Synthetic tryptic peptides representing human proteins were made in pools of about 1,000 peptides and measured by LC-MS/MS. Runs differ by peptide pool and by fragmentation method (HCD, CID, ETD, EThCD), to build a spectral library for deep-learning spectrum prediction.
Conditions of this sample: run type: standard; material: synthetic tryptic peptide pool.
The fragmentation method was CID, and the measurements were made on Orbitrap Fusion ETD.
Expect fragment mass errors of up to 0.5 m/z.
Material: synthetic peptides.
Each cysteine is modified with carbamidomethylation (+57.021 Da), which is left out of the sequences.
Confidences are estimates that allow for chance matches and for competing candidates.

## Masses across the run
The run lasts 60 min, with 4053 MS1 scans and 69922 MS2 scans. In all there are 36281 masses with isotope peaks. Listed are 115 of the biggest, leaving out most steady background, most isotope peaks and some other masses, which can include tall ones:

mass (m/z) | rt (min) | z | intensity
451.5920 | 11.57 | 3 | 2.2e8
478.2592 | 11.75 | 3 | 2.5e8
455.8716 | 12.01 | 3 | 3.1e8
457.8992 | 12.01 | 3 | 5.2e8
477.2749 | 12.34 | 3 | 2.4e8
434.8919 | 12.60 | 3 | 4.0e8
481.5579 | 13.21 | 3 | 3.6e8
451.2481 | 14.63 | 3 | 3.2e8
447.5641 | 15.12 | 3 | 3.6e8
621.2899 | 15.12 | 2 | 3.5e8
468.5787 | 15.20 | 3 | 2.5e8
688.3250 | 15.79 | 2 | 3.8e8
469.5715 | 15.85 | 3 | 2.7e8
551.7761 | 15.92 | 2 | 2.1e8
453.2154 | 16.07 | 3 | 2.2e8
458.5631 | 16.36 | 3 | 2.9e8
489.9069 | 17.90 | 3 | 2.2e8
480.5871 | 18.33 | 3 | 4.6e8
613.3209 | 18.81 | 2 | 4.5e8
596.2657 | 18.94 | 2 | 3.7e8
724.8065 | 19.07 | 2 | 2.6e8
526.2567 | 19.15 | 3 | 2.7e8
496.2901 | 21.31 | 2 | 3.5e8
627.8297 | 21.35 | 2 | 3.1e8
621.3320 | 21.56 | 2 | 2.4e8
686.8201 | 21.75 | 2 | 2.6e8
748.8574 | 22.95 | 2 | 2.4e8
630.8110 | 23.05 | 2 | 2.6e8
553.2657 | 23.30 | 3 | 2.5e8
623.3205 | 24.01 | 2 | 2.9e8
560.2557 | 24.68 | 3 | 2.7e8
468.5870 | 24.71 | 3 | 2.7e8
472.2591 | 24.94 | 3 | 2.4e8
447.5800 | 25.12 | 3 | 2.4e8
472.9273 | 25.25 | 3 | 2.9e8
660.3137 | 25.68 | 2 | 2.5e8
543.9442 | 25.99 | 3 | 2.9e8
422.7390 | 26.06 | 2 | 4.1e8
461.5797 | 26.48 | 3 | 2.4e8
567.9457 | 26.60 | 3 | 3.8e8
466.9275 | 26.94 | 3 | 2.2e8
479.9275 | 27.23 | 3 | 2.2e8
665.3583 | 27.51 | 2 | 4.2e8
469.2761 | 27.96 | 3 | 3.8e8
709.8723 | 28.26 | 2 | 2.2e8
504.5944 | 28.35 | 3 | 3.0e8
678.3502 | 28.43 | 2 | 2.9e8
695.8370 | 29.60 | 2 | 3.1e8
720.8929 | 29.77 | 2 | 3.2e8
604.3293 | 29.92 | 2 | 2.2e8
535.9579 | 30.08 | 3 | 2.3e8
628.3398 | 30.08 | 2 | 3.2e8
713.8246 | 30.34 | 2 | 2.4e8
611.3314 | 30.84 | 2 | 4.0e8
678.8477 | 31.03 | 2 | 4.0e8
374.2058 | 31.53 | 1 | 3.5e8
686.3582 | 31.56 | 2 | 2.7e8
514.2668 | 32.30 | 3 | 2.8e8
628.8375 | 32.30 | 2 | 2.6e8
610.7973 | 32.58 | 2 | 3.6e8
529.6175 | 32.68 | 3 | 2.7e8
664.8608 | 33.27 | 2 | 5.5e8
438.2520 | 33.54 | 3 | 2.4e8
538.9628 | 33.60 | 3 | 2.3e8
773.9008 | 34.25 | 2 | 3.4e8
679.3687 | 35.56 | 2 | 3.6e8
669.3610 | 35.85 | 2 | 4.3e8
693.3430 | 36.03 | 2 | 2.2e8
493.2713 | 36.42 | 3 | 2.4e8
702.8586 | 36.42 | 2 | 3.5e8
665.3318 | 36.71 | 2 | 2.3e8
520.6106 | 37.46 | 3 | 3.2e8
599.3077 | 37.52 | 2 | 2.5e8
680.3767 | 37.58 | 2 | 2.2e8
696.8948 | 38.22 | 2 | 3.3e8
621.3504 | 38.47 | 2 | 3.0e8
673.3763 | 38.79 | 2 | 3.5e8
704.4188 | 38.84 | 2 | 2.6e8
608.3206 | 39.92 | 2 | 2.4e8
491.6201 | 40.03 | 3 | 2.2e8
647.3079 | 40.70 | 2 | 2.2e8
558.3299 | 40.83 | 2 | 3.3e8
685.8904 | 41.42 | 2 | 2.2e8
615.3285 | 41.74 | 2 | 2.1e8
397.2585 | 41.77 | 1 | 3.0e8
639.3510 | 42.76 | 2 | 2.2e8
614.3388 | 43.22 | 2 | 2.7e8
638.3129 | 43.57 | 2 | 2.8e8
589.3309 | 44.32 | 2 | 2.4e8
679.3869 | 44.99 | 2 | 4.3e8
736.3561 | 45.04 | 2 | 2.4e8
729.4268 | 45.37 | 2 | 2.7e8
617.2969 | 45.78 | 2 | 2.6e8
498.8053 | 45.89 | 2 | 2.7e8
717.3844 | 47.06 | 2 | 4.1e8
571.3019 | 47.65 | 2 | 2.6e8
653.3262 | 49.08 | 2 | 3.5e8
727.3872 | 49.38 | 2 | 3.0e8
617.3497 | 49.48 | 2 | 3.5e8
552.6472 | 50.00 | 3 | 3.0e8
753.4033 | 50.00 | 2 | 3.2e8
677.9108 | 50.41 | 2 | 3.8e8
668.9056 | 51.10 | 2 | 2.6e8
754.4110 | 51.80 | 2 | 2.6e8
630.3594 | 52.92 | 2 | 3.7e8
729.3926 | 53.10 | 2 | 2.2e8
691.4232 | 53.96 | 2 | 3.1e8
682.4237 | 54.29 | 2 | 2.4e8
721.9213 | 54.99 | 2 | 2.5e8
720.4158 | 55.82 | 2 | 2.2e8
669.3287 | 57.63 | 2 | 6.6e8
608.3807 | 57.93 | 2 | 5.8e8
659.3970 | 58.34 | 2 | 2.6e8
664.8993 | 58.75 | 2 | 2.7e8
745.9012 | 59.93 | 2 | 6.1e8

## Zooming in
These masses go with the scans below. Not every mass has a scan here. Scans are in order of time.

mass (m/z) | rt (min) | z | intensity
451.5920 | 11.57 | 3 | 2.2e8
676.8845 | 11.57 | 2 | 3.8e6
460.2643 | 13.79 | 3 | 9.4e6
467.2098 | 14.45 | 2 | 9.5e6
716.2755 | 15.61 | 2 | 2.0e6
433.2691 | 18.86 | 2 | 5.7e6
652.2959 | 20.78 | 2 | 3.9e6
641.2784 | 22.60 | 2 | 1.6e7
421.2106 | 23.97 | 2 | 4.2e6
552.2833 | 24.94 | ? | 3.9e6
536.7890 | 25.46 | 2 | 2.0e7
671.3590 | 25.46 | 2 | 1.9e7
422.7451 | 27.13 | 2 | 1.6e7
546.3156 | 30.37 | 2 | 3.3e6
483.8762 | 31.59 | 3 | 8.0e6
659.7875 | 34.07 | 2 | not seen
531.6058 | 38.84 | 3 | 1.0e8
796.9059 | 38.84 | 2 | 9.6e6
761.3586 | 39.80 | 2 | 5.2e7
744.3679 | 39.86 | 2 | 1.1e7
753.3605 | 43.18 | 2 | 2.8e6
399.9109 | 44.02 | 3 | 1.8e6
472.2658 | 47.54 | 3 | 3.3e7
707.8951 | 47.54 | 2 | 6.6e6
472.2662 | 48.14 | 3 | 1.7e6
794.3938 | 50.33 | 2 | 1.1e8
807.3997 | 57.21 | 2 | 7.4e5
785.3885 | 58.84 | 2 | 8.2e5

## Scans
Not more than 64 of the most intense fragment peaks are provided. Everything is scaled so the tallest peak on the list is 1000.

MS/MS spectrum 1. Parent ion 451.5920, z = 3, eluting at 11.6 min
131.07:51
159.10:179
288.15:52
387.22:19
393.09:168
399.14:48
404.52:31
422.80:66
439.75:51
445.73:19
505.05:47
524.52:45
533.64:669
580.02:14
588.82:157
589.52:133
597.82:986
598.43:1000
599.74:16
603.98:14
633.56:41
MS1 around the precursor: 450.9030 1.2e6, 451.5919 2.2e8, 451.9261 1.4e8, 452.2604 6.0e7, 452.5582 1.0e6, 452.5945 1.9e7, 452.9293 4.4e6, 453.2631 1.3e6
What each peak is: 404.52 y7++, 505.05 y9++, 533.64 y10++, 597.82 y11++, 399.14 y11+++, 633.56 y12++, 422.80 y12+++, 159.10 b2, 288.15 b3, 524.52 y10-H2O++, 588.82 y11-H2O++, 393.09 y11-H2O+++, 131.07 a2
Rank 1: SAEGSNPPKPLKK 0.99

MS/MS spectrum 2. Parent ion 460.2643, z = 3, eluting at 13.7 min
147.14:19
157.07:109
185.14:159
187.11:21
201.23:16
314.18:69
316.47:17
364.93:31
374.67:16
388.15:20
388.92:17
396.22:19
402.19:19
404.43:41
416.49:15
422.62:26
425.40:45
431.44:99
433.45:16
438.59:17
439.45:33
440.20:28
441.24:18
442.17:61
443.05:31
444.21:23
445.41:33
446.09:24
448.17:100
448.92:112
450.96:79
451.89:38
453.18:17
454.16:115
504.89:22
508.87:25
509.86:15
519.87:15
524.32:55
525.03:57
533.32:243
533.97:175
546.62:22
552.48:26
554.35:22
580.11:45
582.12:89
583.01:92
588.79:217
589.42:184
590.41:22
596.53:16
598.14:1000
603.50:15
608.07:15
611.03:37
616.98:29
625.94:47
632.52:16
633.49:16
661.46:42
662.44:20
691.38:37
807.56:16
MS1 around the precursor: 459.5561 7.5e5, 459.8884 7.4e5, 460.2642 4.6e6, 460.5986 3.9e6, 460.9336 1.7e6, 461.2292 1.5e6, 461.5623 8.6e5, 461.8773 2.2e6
Relative to scan 1, the neutral mass is about 26.02 Da heavier. Shared peaks include that scan's y7++, y9++, y10++ and y11++. Shifted by that mass: scan 1's b2 to 185.14, b3 to 314.18.
What each peak is: 388.15 y3, 404.43 y7++, 504.89 y9++, 533.32 y10++, 598.14 y11++, 185.14 b2, 314.18 b3, 448.17 b9++, 616.98 b12++, 588.79 y11-H2O++, 440.20 b5-H2O, 157.07 a2
Rank 1: (+26.02)-SAEGSNPPKPLKK 0.85

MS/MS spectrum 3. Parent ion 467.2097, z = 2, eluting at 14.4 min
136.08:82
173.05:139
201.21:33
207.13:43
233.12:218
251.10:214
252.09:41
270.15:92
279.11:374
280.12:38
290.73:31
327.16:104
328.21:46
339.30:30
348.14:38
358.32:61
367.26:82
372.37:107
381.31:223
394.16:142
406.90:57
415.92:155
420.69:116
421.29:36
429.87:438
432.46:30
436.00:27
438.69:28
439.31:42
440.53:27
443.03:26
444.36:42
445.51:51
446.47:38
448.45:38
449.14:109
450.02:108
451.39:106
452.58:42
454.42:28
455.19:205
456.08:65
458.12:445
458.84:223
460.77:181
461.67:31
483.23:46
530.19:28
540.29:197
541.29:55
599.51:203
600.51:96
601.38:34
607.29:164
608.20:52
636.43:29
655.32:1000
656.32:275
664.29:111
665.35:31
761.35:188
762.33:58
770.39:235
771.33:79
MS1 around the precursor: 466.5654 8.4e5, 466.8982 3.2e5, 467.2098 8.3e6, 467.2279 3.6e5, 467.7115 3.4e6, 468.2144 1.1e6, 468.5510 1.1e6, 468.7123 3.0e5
What each peak is: 173.05 y2, 270.15 y3, 327.16 y4, 483.23 y5, 540.29 y6, 655.32 y7, 770.39 y8, 279.11 b2, 394.16 b3, 607.29 b5, 664.29 b6, 761.35 b7, 381.31 b7++, 429.87 b8++, 251.10 a2, 458.12 parent-H2O++, 541.29 y6 M+1, 608.20 b5 M+1, 656.32 y7 M+1, 665.35 b6 M+1, 762.33 b7 M+1, 771.33 y8 M+1
Rank 1: YDDGRGPPG 0.99

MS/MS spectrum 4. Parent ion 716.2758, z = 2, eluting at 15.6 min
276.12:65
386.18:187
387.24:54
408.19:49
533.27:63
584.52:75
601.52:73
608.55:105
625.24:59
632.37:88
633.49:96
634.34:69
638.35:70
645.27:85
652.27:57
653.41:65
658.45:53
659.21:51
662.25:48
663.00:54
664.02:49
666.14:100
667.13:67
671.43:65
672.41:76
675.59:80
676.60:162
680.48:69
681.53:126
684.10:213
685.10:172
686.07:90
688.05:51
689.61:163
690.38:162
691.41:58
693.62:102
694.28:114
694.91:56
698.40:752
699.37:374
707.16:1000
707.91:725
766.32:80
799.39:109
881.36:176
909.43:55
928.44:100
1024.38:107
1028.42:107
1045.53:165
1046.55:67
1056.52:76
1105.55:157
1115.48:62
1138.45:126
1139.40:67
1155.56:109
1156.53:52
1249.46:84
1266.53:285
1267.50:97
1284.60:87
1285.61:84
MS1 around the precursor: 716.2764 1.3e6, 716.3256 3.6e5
What each peak is: 408.19 y3, 881.36 y7, 1028.42 y8, 1115.48 y9, 666.14 b6, 909.43 b8, 1024.38 b9, 1138.45 b10, 1266.53 b11, 276.12 y2-H2O, 386.18 b4-H2O, 533.27 b5-H2O, 1249.46 b11-NH3, 707.16 parent-H2O++, 1139.40 b10 M+1, 1267.50 b11 M+1
Rank 1: DNSSFDKDDNQM(+15.99) 0.99

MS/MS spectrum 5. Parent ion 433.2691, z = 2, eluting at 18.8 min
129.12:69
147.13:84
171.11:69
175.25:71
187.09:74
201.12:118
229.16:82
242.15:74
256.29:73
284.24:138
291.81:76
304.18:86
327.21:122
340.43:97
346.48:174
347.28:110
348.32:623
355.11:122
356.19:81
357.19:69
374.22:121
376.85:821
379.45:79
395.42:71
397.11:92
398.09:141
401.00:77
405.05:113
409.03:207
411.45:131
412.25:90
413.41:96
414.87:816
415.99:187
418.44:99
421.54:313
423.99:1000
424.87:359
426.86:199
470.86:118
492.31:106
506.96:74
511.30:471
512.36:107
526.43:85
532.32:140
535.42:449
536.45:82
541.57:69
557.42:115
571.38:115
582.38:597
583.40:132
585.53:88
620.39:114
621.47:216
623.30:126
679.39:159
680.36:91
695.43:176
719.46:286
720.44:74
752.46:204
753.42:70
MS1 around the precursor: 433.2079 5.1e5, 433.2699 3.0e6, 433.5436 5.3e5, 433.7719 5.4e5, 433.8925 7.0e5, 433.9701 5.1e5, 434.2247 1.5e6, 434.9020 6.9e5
What each peak is: 147.13 y1, 374.22 y3, 511.30 y4, 582.38 y5, 291.81 y5++, 695.43 y6, 348.32 y6++, 752.46 y7, 376.85 y7++, 171.11 b2, 284.24 b3, 492.31 b5, 620.39 b6, 719.46 b7, 129.12 y1-H2O, 229.16 y2-NH3, 423.99 parent-H2O++, 512.36 y4 M+1, 583.40 y5 M+1, 720.44 b7 M+1, 753.42 y7 M+1
Rank 1: LGLAHQVK 0.99

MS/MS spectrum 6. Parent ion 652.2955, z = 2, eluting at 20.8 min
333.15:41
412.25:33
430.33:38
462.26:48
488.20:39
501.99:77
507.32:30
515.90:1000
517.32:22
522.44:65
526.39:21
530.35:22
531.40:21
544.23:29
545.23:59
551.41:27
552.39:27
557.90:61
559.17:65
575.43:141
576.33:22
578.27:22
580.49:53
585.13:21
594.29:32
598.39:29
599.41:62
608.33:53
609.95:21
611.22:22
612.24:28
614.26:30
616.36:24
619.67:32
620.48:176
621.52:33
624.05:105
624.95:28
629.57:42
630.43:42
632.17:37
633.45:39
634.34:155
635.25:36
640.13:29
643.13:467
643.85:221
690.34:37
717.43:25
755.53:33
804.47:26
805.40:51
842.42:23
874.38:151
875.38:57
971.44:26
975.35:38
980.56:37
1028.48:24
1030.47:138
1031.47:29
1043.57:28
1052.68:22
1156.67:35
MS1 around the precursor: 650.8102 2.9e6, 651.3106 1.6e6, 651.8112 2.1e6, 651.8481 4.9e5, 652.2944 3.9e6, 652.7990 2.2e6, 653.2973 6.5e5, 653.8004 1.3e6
What each peak is: 333.15 y3, 462.26 y4, 575.43 y5, 690.34 y6, 805.40 y7, 624.05 y11++, 412.25 b4, 614.26 b6, 842.42 b8, 971.44 b9, 874.38 y8-H2O, 643.13 parent-H2O++, 576.33 y5 M+1
Rank 1: GEPQSDDIEASR 0.99

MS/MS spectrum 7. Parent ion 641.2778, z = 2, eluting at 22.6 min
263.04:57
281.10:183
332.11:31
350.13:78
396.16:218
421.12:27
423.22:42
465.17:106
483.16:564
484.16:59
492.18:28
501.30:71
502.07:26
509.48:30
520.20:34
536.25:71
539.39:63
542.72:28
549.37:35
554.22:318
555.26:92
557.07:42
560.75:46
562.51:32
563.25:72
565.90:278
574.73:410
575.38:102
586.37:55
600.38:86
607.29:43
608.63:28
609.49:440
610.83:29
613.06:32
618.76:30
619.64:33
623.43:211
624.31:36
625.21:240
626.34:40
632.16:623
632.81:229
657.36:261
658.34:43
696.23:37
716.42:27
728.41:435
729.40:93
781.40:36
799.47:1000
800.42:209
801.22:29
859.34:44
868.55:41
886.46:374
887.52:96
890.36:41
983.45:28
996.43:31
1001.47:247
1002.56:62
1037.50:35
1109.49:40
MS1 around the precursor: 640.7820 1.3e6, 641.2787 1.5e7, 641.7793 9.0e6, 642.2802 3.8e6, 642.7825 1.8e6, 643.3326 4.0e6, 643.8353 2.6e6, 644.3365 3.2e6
What each peak is: 281.10 y2, 396.16 y3, 483.16 y4, 554.22 y5, 625.21 y6, 696.23 y7, 859.34 y8, 996.43 y9, 1109.49 y10, 423.22 b4, 586.37 b5, 657.36 b6, 728.41 b7, 799.47 b8, 886.46 b9, 1001.47 b10, 574.73 b11++, 263.04 y2-H2O, 465.17 y4-H2O, 536.25 y5-H2O, 607.29 y6-H2O, 781.40 b8-H2O, 983.45 b10-H2O, 565.90 b11-H2O++, 632.16 parent-H2O++, 484.16 y4 M+1, 626.34 y6 M+1, 658.34 b6 M+1, 729.40 b7 M+1, 800.42 b8 M+1, 887.52 b9 M+1, 1002.56 b10 M+1
Rank 1: TALHYAAASDM(+15.99)D 0.99

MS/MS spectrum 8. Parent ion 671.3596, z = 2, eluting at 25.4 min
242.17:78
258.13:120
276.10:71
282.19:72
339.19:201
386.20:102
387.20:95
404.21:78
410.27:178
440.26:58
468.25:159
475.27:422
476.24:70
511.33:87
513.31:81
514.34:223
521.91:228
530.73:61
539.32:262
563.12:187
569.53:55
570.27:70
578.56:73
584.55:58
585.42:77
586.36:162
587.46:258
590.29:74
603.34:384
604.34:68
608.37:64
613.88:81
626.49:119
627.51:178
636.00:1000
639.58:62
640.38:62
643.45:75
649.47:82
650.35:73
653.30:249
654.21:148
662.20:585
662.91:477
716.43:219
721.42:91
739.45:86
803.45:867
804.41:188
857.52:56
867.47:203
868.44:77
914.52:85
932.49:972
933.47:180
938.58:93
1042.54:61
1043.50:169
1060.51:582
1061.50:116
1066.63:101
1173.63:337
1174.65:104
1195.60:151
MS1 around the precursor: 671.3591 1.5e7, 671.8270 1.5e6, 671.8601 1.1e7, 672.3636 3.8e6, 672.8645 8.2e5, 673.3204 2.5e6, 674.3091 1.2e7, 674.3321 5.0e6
What each peak is: 276.10 y2, 404.21 y3, 475.27 y4, 603.34 y5, 716.43 y6, 803.45 y7, 932.49 y8, 1060.51 y9, 530.73 y9++, 1173.63 y10, 587.46 y10++, 636.00 y11++, 282.19 b3, 410.27 b4, 539.32 b5, 626.49 b6, 739.45 b7, 867.47 b8, 938.58 b9, 1066.63 b10, 1195.60 b11, 258.13 y2-H2O, 386.20 y3-H2O, 585.42 y5-H2O, 586.36 y5-NH3, 914.52 y8-H2O, 1042.54 y9-H2O, 1043.50 y9-NH3, 521.91 y9-H2O++, 608.37 b6-H2O, 721.42 b7-H2O, 511.33 a5, 662.20 parent-H2O++, 476.24 y4 M+1, 604.34 y5 M+1, 804.41 y7 M+1, 868.44 b8 M+1, 933.47 y8 M+1, 1061.50 y9 M+1, 1174.65 y10 M+1
Rank 1: APLQESIQAQEK 0.99

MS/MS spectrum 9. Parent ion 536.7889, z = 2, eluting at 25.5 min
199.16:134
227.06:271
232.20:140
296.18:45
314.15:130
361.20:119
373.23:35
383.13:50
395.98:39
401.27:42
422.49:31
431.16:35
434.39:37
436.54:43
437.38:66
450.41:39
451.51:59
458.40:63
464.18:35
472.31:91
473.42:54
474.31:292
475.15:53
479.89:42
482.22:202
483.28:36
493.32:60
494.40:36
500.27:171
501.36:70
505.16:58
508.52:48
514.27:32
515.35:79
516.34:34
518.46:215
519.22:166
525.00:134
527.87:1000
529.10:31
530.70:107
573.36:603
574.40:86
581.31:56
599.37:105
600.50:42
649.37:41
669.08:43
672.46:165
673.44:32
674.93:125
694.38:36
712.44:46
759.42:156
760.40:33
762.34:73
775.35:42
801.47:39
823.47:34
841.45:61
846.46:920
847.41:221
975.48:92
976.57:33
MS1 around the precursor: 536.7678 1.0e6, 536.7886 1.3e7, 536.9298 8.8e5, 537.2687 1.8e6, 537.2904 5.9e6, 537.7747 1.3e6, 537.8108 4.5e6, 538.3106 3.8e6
What each peak is: 232.20 y2, 361.20 y3, 474.31 y4, 573.36 y5, 672.46 y6, 759.42 y7, 846.46 y8, 975.48 y9, 227.06 b2, 314.15 b3, 401.27 b4, 500.27 b5, 599.37 b6, 712.44 b7, 841.45 b8, 296.18 b3-H2O, 383.13 b4-H2O, 482.22 b5-H2O, 581.31 b6-H2O, 694.38 b7-H2O, 823.47 b8-H2O, 199.16 a2, 373.23 a4, 472.31 a5, 527.87 parent-H2O++, 475.15 y4 M+1, 483.28 b5-H2O M+1, 501.36 b5 M+1, 574.40 y5 M+1, 600.50 b6 M+1, 673.44 y6 M+1, 760.40 y7 M+1, 847.41 y8 M+1, 976.57 y9 M+1
Rank 1: PESSVVLEGR 0.99

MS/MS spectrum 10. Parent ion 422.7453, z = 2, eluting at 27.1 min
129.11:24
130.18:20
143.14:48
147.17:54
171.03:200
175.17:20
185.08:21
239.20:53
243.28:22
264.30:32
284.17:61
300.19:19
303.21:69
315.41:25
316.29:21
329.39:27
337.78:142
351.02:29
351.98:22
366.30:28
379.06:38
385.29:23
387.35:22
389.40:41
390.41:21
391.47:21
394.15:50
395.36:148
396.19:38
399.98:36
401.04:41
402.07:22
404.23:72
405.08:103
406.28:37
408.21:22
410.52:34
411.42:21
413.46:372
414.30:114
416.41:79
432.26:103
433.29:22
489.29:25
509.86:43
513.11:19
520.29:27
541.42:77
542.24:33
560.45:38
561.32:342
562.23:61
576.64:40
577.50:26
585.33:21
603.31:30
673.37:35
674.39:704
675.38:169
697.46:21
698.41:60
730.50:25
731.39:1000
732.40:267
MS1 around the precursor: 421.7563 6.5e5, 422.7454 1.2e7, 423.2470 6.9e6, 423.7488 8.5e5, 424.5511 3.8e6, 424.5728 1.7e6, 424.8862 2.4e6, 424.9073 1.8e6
What each peak is: 147.17 y1, 303.21 y3, 432.26 y4, 561.32 y5, 674.39 y6, 337.78 y6++, 731.39 y7, 171.03 b2, 284.17 b3, 698.41 b7, 129.11 y1-H2O, 395.36 b4-H2O, 143.14 a2, 413.46 parent-H2O++, 396.19 b4-H2O M+1, 433.29 y4 M+1, 562.23 y5 M+1, 675.38 y6 M+1, 732.40 y7 M+1
Rank 1: IGLEEGVK 0.99

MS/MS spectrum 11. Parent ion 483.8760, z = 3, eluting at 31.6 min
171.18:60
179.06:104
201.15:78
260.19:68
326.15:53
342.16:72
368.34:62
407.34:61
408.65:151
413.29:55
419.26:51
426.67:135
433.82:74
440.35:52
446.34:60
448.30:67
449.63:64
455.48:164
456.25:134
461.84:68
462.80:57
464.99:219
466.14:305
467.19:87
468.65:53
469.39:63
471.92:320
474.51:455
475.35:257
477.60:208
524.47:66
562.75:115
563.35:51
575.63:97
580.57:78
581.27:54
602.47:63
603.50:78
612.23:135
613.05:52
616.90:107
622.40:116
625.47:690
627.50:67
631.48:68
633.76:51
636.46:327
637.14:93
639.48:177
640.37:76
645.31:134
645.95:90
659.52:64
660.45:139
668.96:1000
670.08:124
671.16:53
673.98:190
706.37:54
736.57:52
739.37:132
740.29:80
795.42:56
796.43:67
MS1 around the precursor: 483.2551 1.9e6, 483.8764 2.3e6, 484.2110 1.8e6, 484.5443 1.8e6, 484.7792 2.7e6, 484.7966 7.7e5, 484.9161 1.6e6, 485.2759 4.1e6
What each peak is: 179.06 y1, 326.15 y2, 739.37 y5, 625.47 y9++, 668.96 y10++, 201.15 b2, 612.23 b5, 562.75 b9++, 636.46 b10++, 613.05 b5 M+1, 740.29 y5 M+1
Rank 1: LSCNHVFHEFC 0.99

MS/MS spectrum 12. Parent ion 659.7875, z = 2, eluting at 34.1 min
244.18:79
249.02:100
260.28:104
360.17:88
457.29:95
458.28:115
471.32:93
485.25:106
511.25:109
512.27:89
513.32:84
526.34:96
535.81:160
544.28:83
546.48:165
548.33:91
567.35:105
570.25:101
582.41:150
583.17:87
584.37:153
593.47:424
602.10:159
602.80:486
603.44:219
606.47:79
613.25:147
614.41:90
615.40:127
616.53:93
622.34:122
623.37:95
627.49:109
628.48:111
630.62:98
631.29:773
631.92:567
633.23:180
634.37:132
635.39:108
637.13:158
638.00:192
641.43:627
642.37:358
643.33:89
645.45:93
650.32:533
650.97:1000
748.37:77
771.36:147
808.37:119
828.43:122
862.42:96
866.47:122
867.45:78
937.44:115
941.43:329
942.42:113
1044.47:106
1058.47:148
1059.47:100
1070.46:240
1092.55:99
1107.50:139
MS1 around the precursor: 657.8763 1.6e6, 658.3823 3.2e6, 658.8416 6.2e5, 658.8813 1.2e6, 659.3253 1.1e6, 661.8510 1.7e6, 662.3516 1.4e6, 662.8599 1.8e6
What each peak is: 249.02 y2, 548.33 y5, 808.37 y7, 937.44 y8, 511.25 b4, 771.36 b6, 828.43 b7, 941.43 b8, 1070.46 b9, 593.47 b10++, 360.17 y3-H2O, 650.97 parent-H2O++, 942.42 b8 M+1
Rank 1: FHPEPYGLEDD 0.99

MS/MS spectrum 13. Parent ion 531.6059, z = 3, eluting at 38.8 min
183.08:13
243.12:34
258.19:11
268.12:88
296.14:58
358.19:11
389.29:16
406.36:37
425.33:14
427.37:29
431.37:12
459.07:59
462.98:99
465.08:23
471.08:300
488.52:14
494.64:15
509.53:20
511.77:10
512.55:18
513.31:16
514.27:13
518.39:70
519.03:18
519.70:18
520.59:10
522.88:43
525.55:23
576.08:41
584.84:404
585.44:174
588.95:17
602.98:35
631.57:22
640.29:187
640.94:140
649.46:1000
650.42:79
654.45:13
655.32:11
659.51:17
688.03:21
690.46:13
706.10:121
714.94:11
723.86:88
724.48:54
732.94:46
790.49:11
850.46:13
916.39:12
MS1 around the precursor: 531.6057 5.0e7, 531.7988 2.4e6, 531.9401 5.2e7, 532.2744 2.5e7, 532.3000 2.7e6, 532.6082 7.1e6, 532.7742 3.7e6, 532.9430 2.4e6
What each peak is: 406.36 y6++, 462.98 y7++, 584.84 y9++, 649.46 y10++, 706.10 y11++, 471.08 y11+++, 296.14 b3, 602.98 b10++, 723.86 b12++, 518.39 y8-H2O++, 640.29 y10-H2O++, 268.12 a3
Rank 1: (-17.03)-QAIEDELREHIEK 0.99

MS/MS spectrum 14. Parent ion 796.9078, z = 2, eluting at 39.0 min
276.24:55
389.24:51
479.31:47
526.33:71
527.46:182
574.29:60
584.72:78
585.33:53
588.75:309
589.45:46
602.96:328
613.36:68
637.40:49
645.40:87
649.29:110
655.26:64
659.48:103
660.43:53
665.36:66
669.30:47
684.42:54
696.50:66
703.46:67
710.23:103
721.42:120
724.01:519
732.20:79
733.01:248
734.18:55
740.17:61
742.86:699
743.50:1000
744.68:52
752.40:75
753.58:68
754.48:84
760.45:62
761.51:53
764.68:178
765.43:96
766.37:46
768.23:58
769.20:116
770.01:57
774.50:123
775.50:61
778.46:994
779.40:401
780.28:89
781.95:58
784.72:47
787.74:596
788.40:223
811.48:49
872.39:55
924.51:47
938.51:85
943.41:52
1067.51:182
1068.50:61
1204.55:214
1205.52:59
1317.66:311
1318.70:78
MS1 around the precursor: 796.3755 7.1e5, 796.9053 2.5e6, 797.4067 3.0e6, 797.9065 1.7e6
The same neutral mass as scan 13, in a different charge state and at about the same time. The peaks in common include scan 13's b10++, b12++ and y10++.
What each peak is: 276.24 y2, 389.24 y3, 526.33 y4, 655.26 y5, 811.48 y6, 924.51 y7, 527.46 y8++, 649.29 y10++, 669.30 b6, 938.51 b8, 1067.51 b9, 1204.55 b10, 602.96 b10++, 1317.66 b11, 659.48 b11++, 724.01 b12++, 637.40 y5-H2O, 765.43 b7-NH3, 787.74 parent-H2O++, 766.37 b7-NH3 M+1, 1068.50 b9 M+1, 1205.52 b10 M+1, 1318.70 b11 M+1
Rank 1: (-17.03)-QAIEDELREHIEK 0.99

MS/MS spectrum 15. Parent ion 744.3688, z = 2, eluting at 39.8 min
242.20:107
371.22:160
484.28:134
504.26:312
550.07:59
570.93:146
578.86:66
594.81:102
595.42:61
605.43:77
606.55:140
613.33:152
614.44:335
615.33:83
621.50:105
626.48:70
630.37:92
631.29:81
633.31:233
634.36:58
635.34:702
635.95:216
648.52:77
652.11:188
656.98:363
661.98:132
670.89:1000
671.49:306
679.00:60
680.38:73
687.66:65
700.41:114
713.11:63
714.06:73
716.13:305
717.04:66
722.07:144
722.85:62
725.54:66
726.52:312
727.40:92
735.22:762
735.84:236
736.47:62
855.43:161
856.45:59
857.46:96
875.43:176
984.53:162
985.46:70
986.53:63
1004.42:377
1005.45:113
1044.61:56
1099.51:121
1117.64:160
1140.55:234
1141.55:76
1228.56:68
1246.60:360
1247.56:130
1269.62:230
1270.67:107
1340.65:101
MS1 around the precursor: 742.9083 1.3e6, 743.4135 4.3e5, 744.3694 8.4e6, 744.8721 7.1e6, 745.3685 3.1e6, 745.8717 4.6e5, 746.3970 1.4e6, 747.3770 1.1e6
What each peak is: 504.26 y4, 633.31 y5, 875.43 y7, 1004.42 y8, 1117.64 y9, 1246.60 y10, 242.20 b2, 371.22 b3, 484.28 b4, 613.33 b5, 855.43 b7, 984.53 b8, 1140.55 b9, 570.93 b9++, 1269.62 b10, 635.34 b10++, 1340.65 b11, 670.89 b11++, 857.46 y7-H2O, 1099.51 y9-H2O, 1228.56 y10-H2O, 679.00 y11-H2O++, 595.42 b5-H2O, 735.22 parent-H2O++, 634.36 y5 M+1, 856.45 b7 M+1, 985.46 b8 M+1, 1005.45 y8 M+1, 1141.55 b9 M+1, 1247.56 y10 M+1, 1270.67 b10 M+1
Rank 1: LQEIEELEREAE 0.99

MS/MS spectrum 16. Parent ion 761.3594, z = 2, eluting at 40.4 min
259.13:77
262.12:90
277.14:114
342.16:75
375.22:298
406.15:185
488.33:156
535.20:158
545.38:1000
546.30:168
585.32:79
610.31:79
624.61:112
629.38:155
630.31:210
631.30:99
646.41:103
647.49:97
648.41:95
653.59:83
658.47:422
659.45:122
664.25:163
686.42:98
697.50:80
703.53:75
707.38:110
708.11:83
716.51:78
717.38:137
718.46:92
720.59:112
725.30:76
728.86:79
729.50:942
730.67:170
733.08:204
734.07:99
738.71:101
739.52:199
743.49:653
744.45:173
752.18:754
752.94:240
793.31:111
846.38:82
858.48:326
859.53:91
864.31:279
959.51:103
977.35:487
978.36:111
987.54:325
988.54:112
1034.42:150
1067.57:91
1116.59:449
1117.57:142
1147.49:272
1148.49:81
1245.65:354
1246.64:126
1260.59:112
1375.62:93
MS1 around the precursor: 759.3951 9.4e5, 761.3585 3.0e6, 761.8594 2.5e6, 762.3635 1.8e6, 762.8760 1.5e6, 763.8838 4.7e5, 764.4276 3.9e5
What each peak is: 262.12 y2, 375.22 y3, 488.33 y4, 545.38 y5, 658.47 y6, 729.50 y7, 858.48 y8, 987.54 y9, 1116.59 y10, 1245.65 y11, 277.14 b2, 406.15 b3, 535.20 b4, 664.25 b5, 793.31 b6, 864.31 b7, 977.35 b8, 1034.42 b9, 1147.49 b10, 1260.59 b11, 1375.62 b12, 259.13 b2-H2O, 846.38 b7-H2O, 752.18 parent-H2O++, 546.30 y5 M+1, 659.45 y6 M+1, 730.67 y7 M+1, 859.53 y8 M+1, 978.36 b8 M+1, 988.54 y9 M+1, 1117.57 y10 M+1, 1148.49 b10 M+1, 1246.64 y11 M+1
Rank 1: M(+15.99)EEEEEAIGLLDK 0.99

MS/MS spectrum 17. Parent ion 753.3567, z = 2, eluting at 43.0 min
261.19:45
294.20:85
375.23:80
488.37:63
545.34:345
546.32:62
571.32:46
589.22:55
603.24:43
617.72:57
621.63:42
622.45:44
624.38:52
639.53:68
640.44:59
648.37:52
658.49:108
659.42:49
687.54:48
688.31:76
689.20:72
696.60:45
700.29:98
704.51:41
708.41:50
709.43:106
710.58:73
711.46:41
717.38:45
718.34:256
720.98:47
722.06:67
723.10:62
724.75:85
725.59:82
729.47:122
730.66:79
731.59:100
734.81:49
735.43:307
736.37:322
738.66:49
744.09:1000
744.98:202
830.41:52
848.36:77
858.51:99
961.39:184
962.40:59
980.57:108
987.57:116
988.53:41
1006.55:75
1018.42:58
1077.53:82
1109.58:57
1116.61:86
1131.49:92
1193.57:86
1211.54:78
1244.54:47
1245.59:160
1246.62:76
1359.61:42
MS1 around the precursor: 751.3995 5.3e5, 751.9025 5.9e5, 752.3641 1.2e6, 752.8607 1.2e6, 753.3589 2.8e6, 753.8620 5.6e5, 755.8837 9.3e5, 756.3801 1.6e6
Compared with scan 16, this peptide measures about 16.01 Da lighter. Shared peaks include scan 16's y4, y5, y6, y7, y8, y9, y10 and y11. Moved by the same mass: scan 16's b2 to 261.19, b5 to 648.37, b7 to 848.36, b8 to 961.39, b9 to 1018.42.
What each peak is: 375.23 y3, 488.37 y4, 545.34 y5, 658.49 y6, 729.47 y7, 858.51 y8, 987.57 y9, 1116.61 y10, 1245.59 y11, 261.19 b2, 648.37 b5, 848.36 b7, 961.39 b8, 1018.42 b9, 1131.49 b10, 1244.54 b11, 1359.61 b12, 830.41 b7-H2O, 744.09 parent-H2O++, 546.32 y5 M+1, 659.42 y6 M+1, 962.40 b8 M+1, 988.53 y9 M+1, 1246.62 y11 M+1
Rank 1: MEEEEEAIGLLDK 0.90

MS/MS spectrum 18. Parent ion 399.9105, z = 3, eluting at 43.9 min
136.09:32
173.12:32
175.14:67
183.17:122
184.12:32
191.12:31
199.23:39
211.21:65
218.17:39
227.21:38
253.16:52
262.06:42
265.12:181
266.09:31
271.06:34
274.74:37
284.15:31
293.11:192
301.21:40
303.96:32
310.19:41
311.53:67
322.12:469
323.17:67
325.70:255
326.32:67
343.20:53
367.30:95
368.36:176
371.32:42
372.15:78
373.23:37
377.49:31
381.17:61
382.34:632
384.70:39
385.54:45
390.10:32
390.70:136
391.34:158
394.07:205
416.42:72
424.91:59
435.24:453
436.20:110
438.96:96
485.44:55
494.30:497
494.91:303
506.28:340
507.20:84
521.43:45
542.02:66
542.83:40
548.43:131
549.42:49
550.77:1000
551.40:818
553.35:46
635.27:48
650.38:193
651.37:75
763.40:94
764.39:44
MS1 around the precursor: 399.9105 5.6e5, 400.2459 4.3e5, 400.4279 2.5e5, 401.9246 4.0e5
What each peak is: 175.14 y1, 322.12 y2, 435.24 y3, 548.43 y4, 416.42 y7++, 494.30 y8++, 550.77 y9++, 211.21 b2, 367.30 b3, 521.43 b5, 650.38 b6, 325.70 b6++, 763.40 b7, 382.34 b7++, 438.96 b8++, 183.17 a2, 394.07 parent-H2O+++, 436.20 y3 M+1, 549.42 y4 M+1, 651.37 b6 M+1, 764.39 b7 M+1
Rank 1: PLRPGELLFR 0.99

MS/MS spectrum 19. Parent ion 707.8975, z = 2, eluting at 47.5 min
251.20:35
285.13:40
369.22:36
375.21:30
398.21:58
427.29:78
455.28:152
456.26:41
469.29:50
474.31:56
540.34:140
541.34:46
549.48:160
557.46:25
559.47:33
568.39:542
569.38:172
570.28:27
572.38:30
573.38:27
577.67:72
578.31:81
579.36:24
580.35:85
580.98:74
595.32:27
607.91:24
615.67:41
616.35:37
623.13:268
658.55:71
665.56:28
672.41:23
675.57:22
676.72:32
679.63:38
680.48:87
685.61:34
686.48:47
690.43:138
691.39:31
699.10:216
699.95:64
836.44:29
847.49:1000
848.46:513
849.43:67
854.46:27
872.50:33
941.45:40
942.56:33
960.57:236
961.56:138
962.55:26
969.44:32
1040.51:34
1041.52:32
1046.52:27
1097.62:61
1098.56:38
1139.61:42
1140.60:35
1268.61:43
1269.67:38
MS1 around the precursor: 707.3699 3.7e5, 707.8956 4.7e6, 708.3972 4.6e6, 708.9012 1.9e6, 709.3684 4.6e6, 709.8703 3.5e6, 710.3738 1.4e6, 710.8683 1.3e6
What each peak is: 375.21 y3, 474.31 y4, 847.49 y7, 960.57 y8, 1097.62 y9, 549.48 y9++, 623.13 y10++, 455.28 b4, 568.39 b5, 941.45 b8, 1040.51 b9, 1139.61 b10, 1268.61 b11, 427.29 a4, 540.34 a5, 699.10 parent-H2O++, 569.38 b5 M+1, 848.46 y7 M+1, 961.56 y8 M+1, 1098.56 y9 M+1, 1140.60 b10 M+1, 1269.67 b11 M+1
Rank 1: VAFHIPFEVVEK 0.99

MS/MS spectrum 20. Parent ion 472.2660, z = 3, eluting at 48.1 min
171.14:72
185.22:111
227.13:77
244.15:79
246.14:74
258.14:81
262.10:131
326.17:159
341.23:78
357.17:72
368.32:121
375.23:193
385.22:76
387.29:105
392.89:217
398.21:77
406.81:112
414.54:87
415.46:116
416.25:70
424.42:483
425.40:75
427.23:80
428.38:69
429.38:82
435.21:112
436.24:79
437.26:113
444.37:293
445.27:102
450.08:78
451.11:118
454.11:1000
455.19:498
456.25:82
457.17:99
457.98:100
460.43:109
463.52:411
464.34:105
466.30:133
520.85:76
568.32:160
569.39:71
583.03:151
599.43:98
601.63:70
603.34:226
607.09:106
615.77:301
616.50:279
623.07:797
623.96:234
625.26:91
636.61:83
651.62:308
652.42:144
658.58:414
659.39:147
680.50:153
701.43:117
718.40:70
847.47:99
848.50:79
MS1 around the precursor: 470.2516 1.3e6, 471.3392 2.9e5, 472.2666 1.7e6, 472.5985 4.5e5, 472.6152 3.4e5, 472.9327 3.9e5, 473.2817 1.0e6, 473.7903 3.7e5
The same neutral mass as scan 19, at another charge. Recurring here: scan 19's b5, y3, y7 and y10++.
What each peak is: 375.23 y3, 603.34 y5, 847.47 y7, 424.42 y7++, 623.07 y10++, 658.58 y11++, 171.14 b2, 568.32 b5, 406.81 b7++, 520.85 b9++, 258.14 y2-H2O, 357.17 y3-H2O, 437.26 b4-H2O, 427.23 a4, 466.30 parent-H2O+++, 569.39 b5 M+1
Rank 1: VAFHIPFEVVEK 0.99

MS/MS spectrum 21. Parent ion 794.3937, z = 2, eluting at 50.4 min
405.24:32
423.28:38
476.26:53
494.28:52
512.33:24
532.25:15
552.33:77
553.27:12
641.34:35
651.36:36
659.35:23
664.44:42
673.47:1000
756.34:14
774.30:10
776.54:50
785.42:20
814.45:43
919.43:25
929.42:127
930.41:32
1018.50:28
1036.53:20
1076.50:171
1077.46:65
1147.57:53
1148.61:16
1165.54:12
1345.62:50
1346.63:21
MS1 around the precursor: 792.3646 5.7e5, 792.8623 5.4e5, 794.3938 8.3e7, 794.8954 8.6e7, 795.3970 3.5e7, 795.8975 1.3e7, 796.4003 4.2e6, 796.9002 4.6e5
What each peak is: 552.33 y4, 651.36 y5, 814.45 y6, 929.42 y7, 1076.50 y8, 1345.62 y11, 673.47 y11++, 512.33 b5, 659.35 b6, 774.30 b7, 1036.53 b9, 1165.54 b10, 405.24 y3-H2O, 664.44 y11-H2O++, 494.28 b5-H2O, 641.34 b6-H2O, 756.34 b7-H2O, 919.43 b8-H2O, 1018.50 b9-H2O, 785.42 parent-H2O++, 553.27 y4 M+1, 930.41 y7 M+1, 1077.46 y8 M+1, 1346.63 y11 M+1
Rank 1: ELPTAFDYVEFTR 0.99

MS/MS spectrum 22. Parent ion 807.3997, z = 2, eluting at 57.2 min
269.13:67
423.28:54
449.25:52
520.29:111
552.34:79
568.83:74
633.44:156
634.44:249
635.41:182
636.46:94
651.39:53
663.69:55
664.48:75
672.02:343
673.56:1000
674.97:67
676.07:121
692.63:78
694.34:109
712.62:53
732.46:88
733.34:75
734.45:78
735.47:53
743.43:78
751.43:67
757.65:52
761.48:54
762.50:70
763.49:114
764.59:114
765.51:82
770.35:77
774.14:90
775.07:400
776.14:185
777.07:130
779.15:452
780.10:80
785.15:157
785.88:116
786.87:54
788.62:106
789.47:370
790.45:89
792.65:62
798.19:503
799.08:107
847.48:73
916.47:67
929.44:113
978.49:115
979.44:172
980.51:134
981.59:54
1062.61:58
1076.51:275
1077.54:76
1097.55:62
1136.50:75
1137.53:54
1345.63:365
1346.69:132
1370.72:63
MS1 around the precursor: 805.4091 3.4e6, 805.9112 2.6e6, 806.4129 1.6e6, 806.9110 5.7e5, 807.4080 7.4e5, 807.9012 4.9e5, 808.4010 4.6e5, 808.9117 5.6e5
Against scan 21, this peptide measures about 26.01 Da heavier. Shared peaks include that scan's y4, y5, y7, y8, y11 and y11++. Moved by the same mass: scan 21's b9 to 1062.61.
What each peak is: 423.28 y3, 552.34 y4, 651.39 y5, 929.44 y7, 1076.51 y8, 1345.63 y11, 673.56 y11++, 269.13 b2, 1062.61 b9, 633.44 y5-H2O, 634.44 y5-NH3, 449.25 b4-H2O, 520.29 b5-H2O, 798.19 parent-H2O++, 1077.54 y8 M+1, 1346.69 y11 M+1
Rank 1: (+26.02)-ELPTAFDYVEFTR 0.80

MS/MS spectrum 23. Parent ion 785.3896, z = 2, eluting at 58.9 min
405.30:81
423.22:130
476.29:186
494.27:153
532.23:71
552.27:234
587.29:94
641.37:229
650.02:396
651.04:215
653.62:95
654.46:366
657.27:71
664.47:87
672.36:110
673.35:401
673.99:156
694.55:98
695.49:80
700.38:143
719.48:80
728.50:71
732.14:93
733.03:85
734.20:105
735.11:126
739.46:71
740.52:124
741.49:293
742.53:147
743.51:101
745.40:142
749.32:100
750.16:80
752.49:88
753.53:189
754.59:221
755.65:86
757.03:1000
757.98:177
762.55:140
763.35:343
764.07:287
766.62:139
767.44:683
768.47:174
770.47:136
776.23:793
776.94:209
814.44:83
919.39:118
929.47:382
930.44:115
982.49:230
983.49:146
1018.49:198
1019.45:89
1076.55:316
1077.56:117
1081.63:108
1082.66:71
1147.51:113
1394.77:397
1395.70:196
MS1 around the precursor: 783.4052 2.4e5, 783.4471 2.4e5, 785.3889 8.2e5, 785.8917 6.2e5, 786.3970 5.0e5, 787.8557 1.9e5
Against scan 21, the neutral mass is about 18.01 Da lighter. Recurring here: that scan's y4, y6, y7, y8 and y11++. Moved by the same mass: scan 21's b5 to 494.27, b6 to 641.37, b9 to 1018.49.
What each peak is: 552.27 y4, 814.44 y6, 929.47 y7, 1076.55 y8, 673.35 y11++, 494.27 b5, 641.37 b6, 919.39 b8, 1018.49 b9, 476.29 b5-H2O, 739.46 b7-NH3, 728.50 a7, 405.30 b4-H2O or y3-H2O, 423.22 y3 or b4, 1147.51 y9 or b10, 776.23 parent-H2O++, 930.44 y7 M+1, 1019.45 b9 M+1, 1077.56 y8 M+1
Rank 1: E(-18.01)LPTAFDYVEFTR 0.75; or ELPT(-18.01)AFDYVEFTR 0.10
These differ only in where the modification sits.

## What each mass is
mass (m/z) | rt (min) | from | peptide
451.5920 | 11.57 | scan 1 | SAEGSNPPKPLKK
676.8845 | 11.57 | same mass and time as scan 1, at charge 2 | SAEGSNPPKPLKK
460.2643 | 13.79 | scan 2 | (+26.02)-SAEGSNPPKPLKK
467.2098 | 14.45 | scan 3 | YDDGRGPPG
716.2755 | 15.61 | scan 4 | DNSSFDKDDNQM(+15.99)
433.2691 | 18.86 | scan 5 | LGLAHQVK
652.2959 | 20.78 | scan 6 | GEPQSDDIEASR
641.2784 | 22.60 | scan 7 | TALHYAAASDM(+15.99)D
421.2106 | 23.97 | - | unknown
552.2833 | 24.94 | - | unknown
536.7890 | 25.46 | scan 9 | PESSVVLEGR
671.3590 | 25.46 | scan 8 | APLQESIQAQEK
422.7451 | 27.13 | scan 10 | IGLEEGVK
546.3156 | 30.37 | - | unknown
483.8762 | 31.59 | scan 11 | LSCNHVFHEFC
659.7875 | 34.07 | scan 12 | FHPEPYGLEDD
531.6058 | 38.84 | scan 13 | (-17.03)-QAIEDELREHIEK
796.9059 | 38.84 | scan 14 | (-17.03)-QAIEDELREHIEK
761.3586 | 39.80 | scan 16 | M(+15.99)EEEEEAIGLLDK
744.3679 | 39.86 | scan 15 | LQEIEELEREAE
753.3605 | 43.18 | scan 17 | MEEEEEAIGLLDK
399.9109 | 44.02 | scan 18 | PLRPGELLFR
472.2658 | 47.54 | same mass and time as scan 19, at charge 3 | VAFHIPFEVVEK
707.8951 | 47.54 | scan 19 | VAFHIPFEVVEK
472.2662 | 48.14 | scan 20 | VAFHIPFEVVEK
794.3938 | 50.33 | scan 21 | ELPTAFDYVEFTR
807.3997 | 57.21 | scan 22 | (+26.02)-ELPTAFDYVEFTR (uncertain)
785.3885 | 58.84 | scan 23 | E(-18.01)LPTAFDYVEFTR (site uncertain)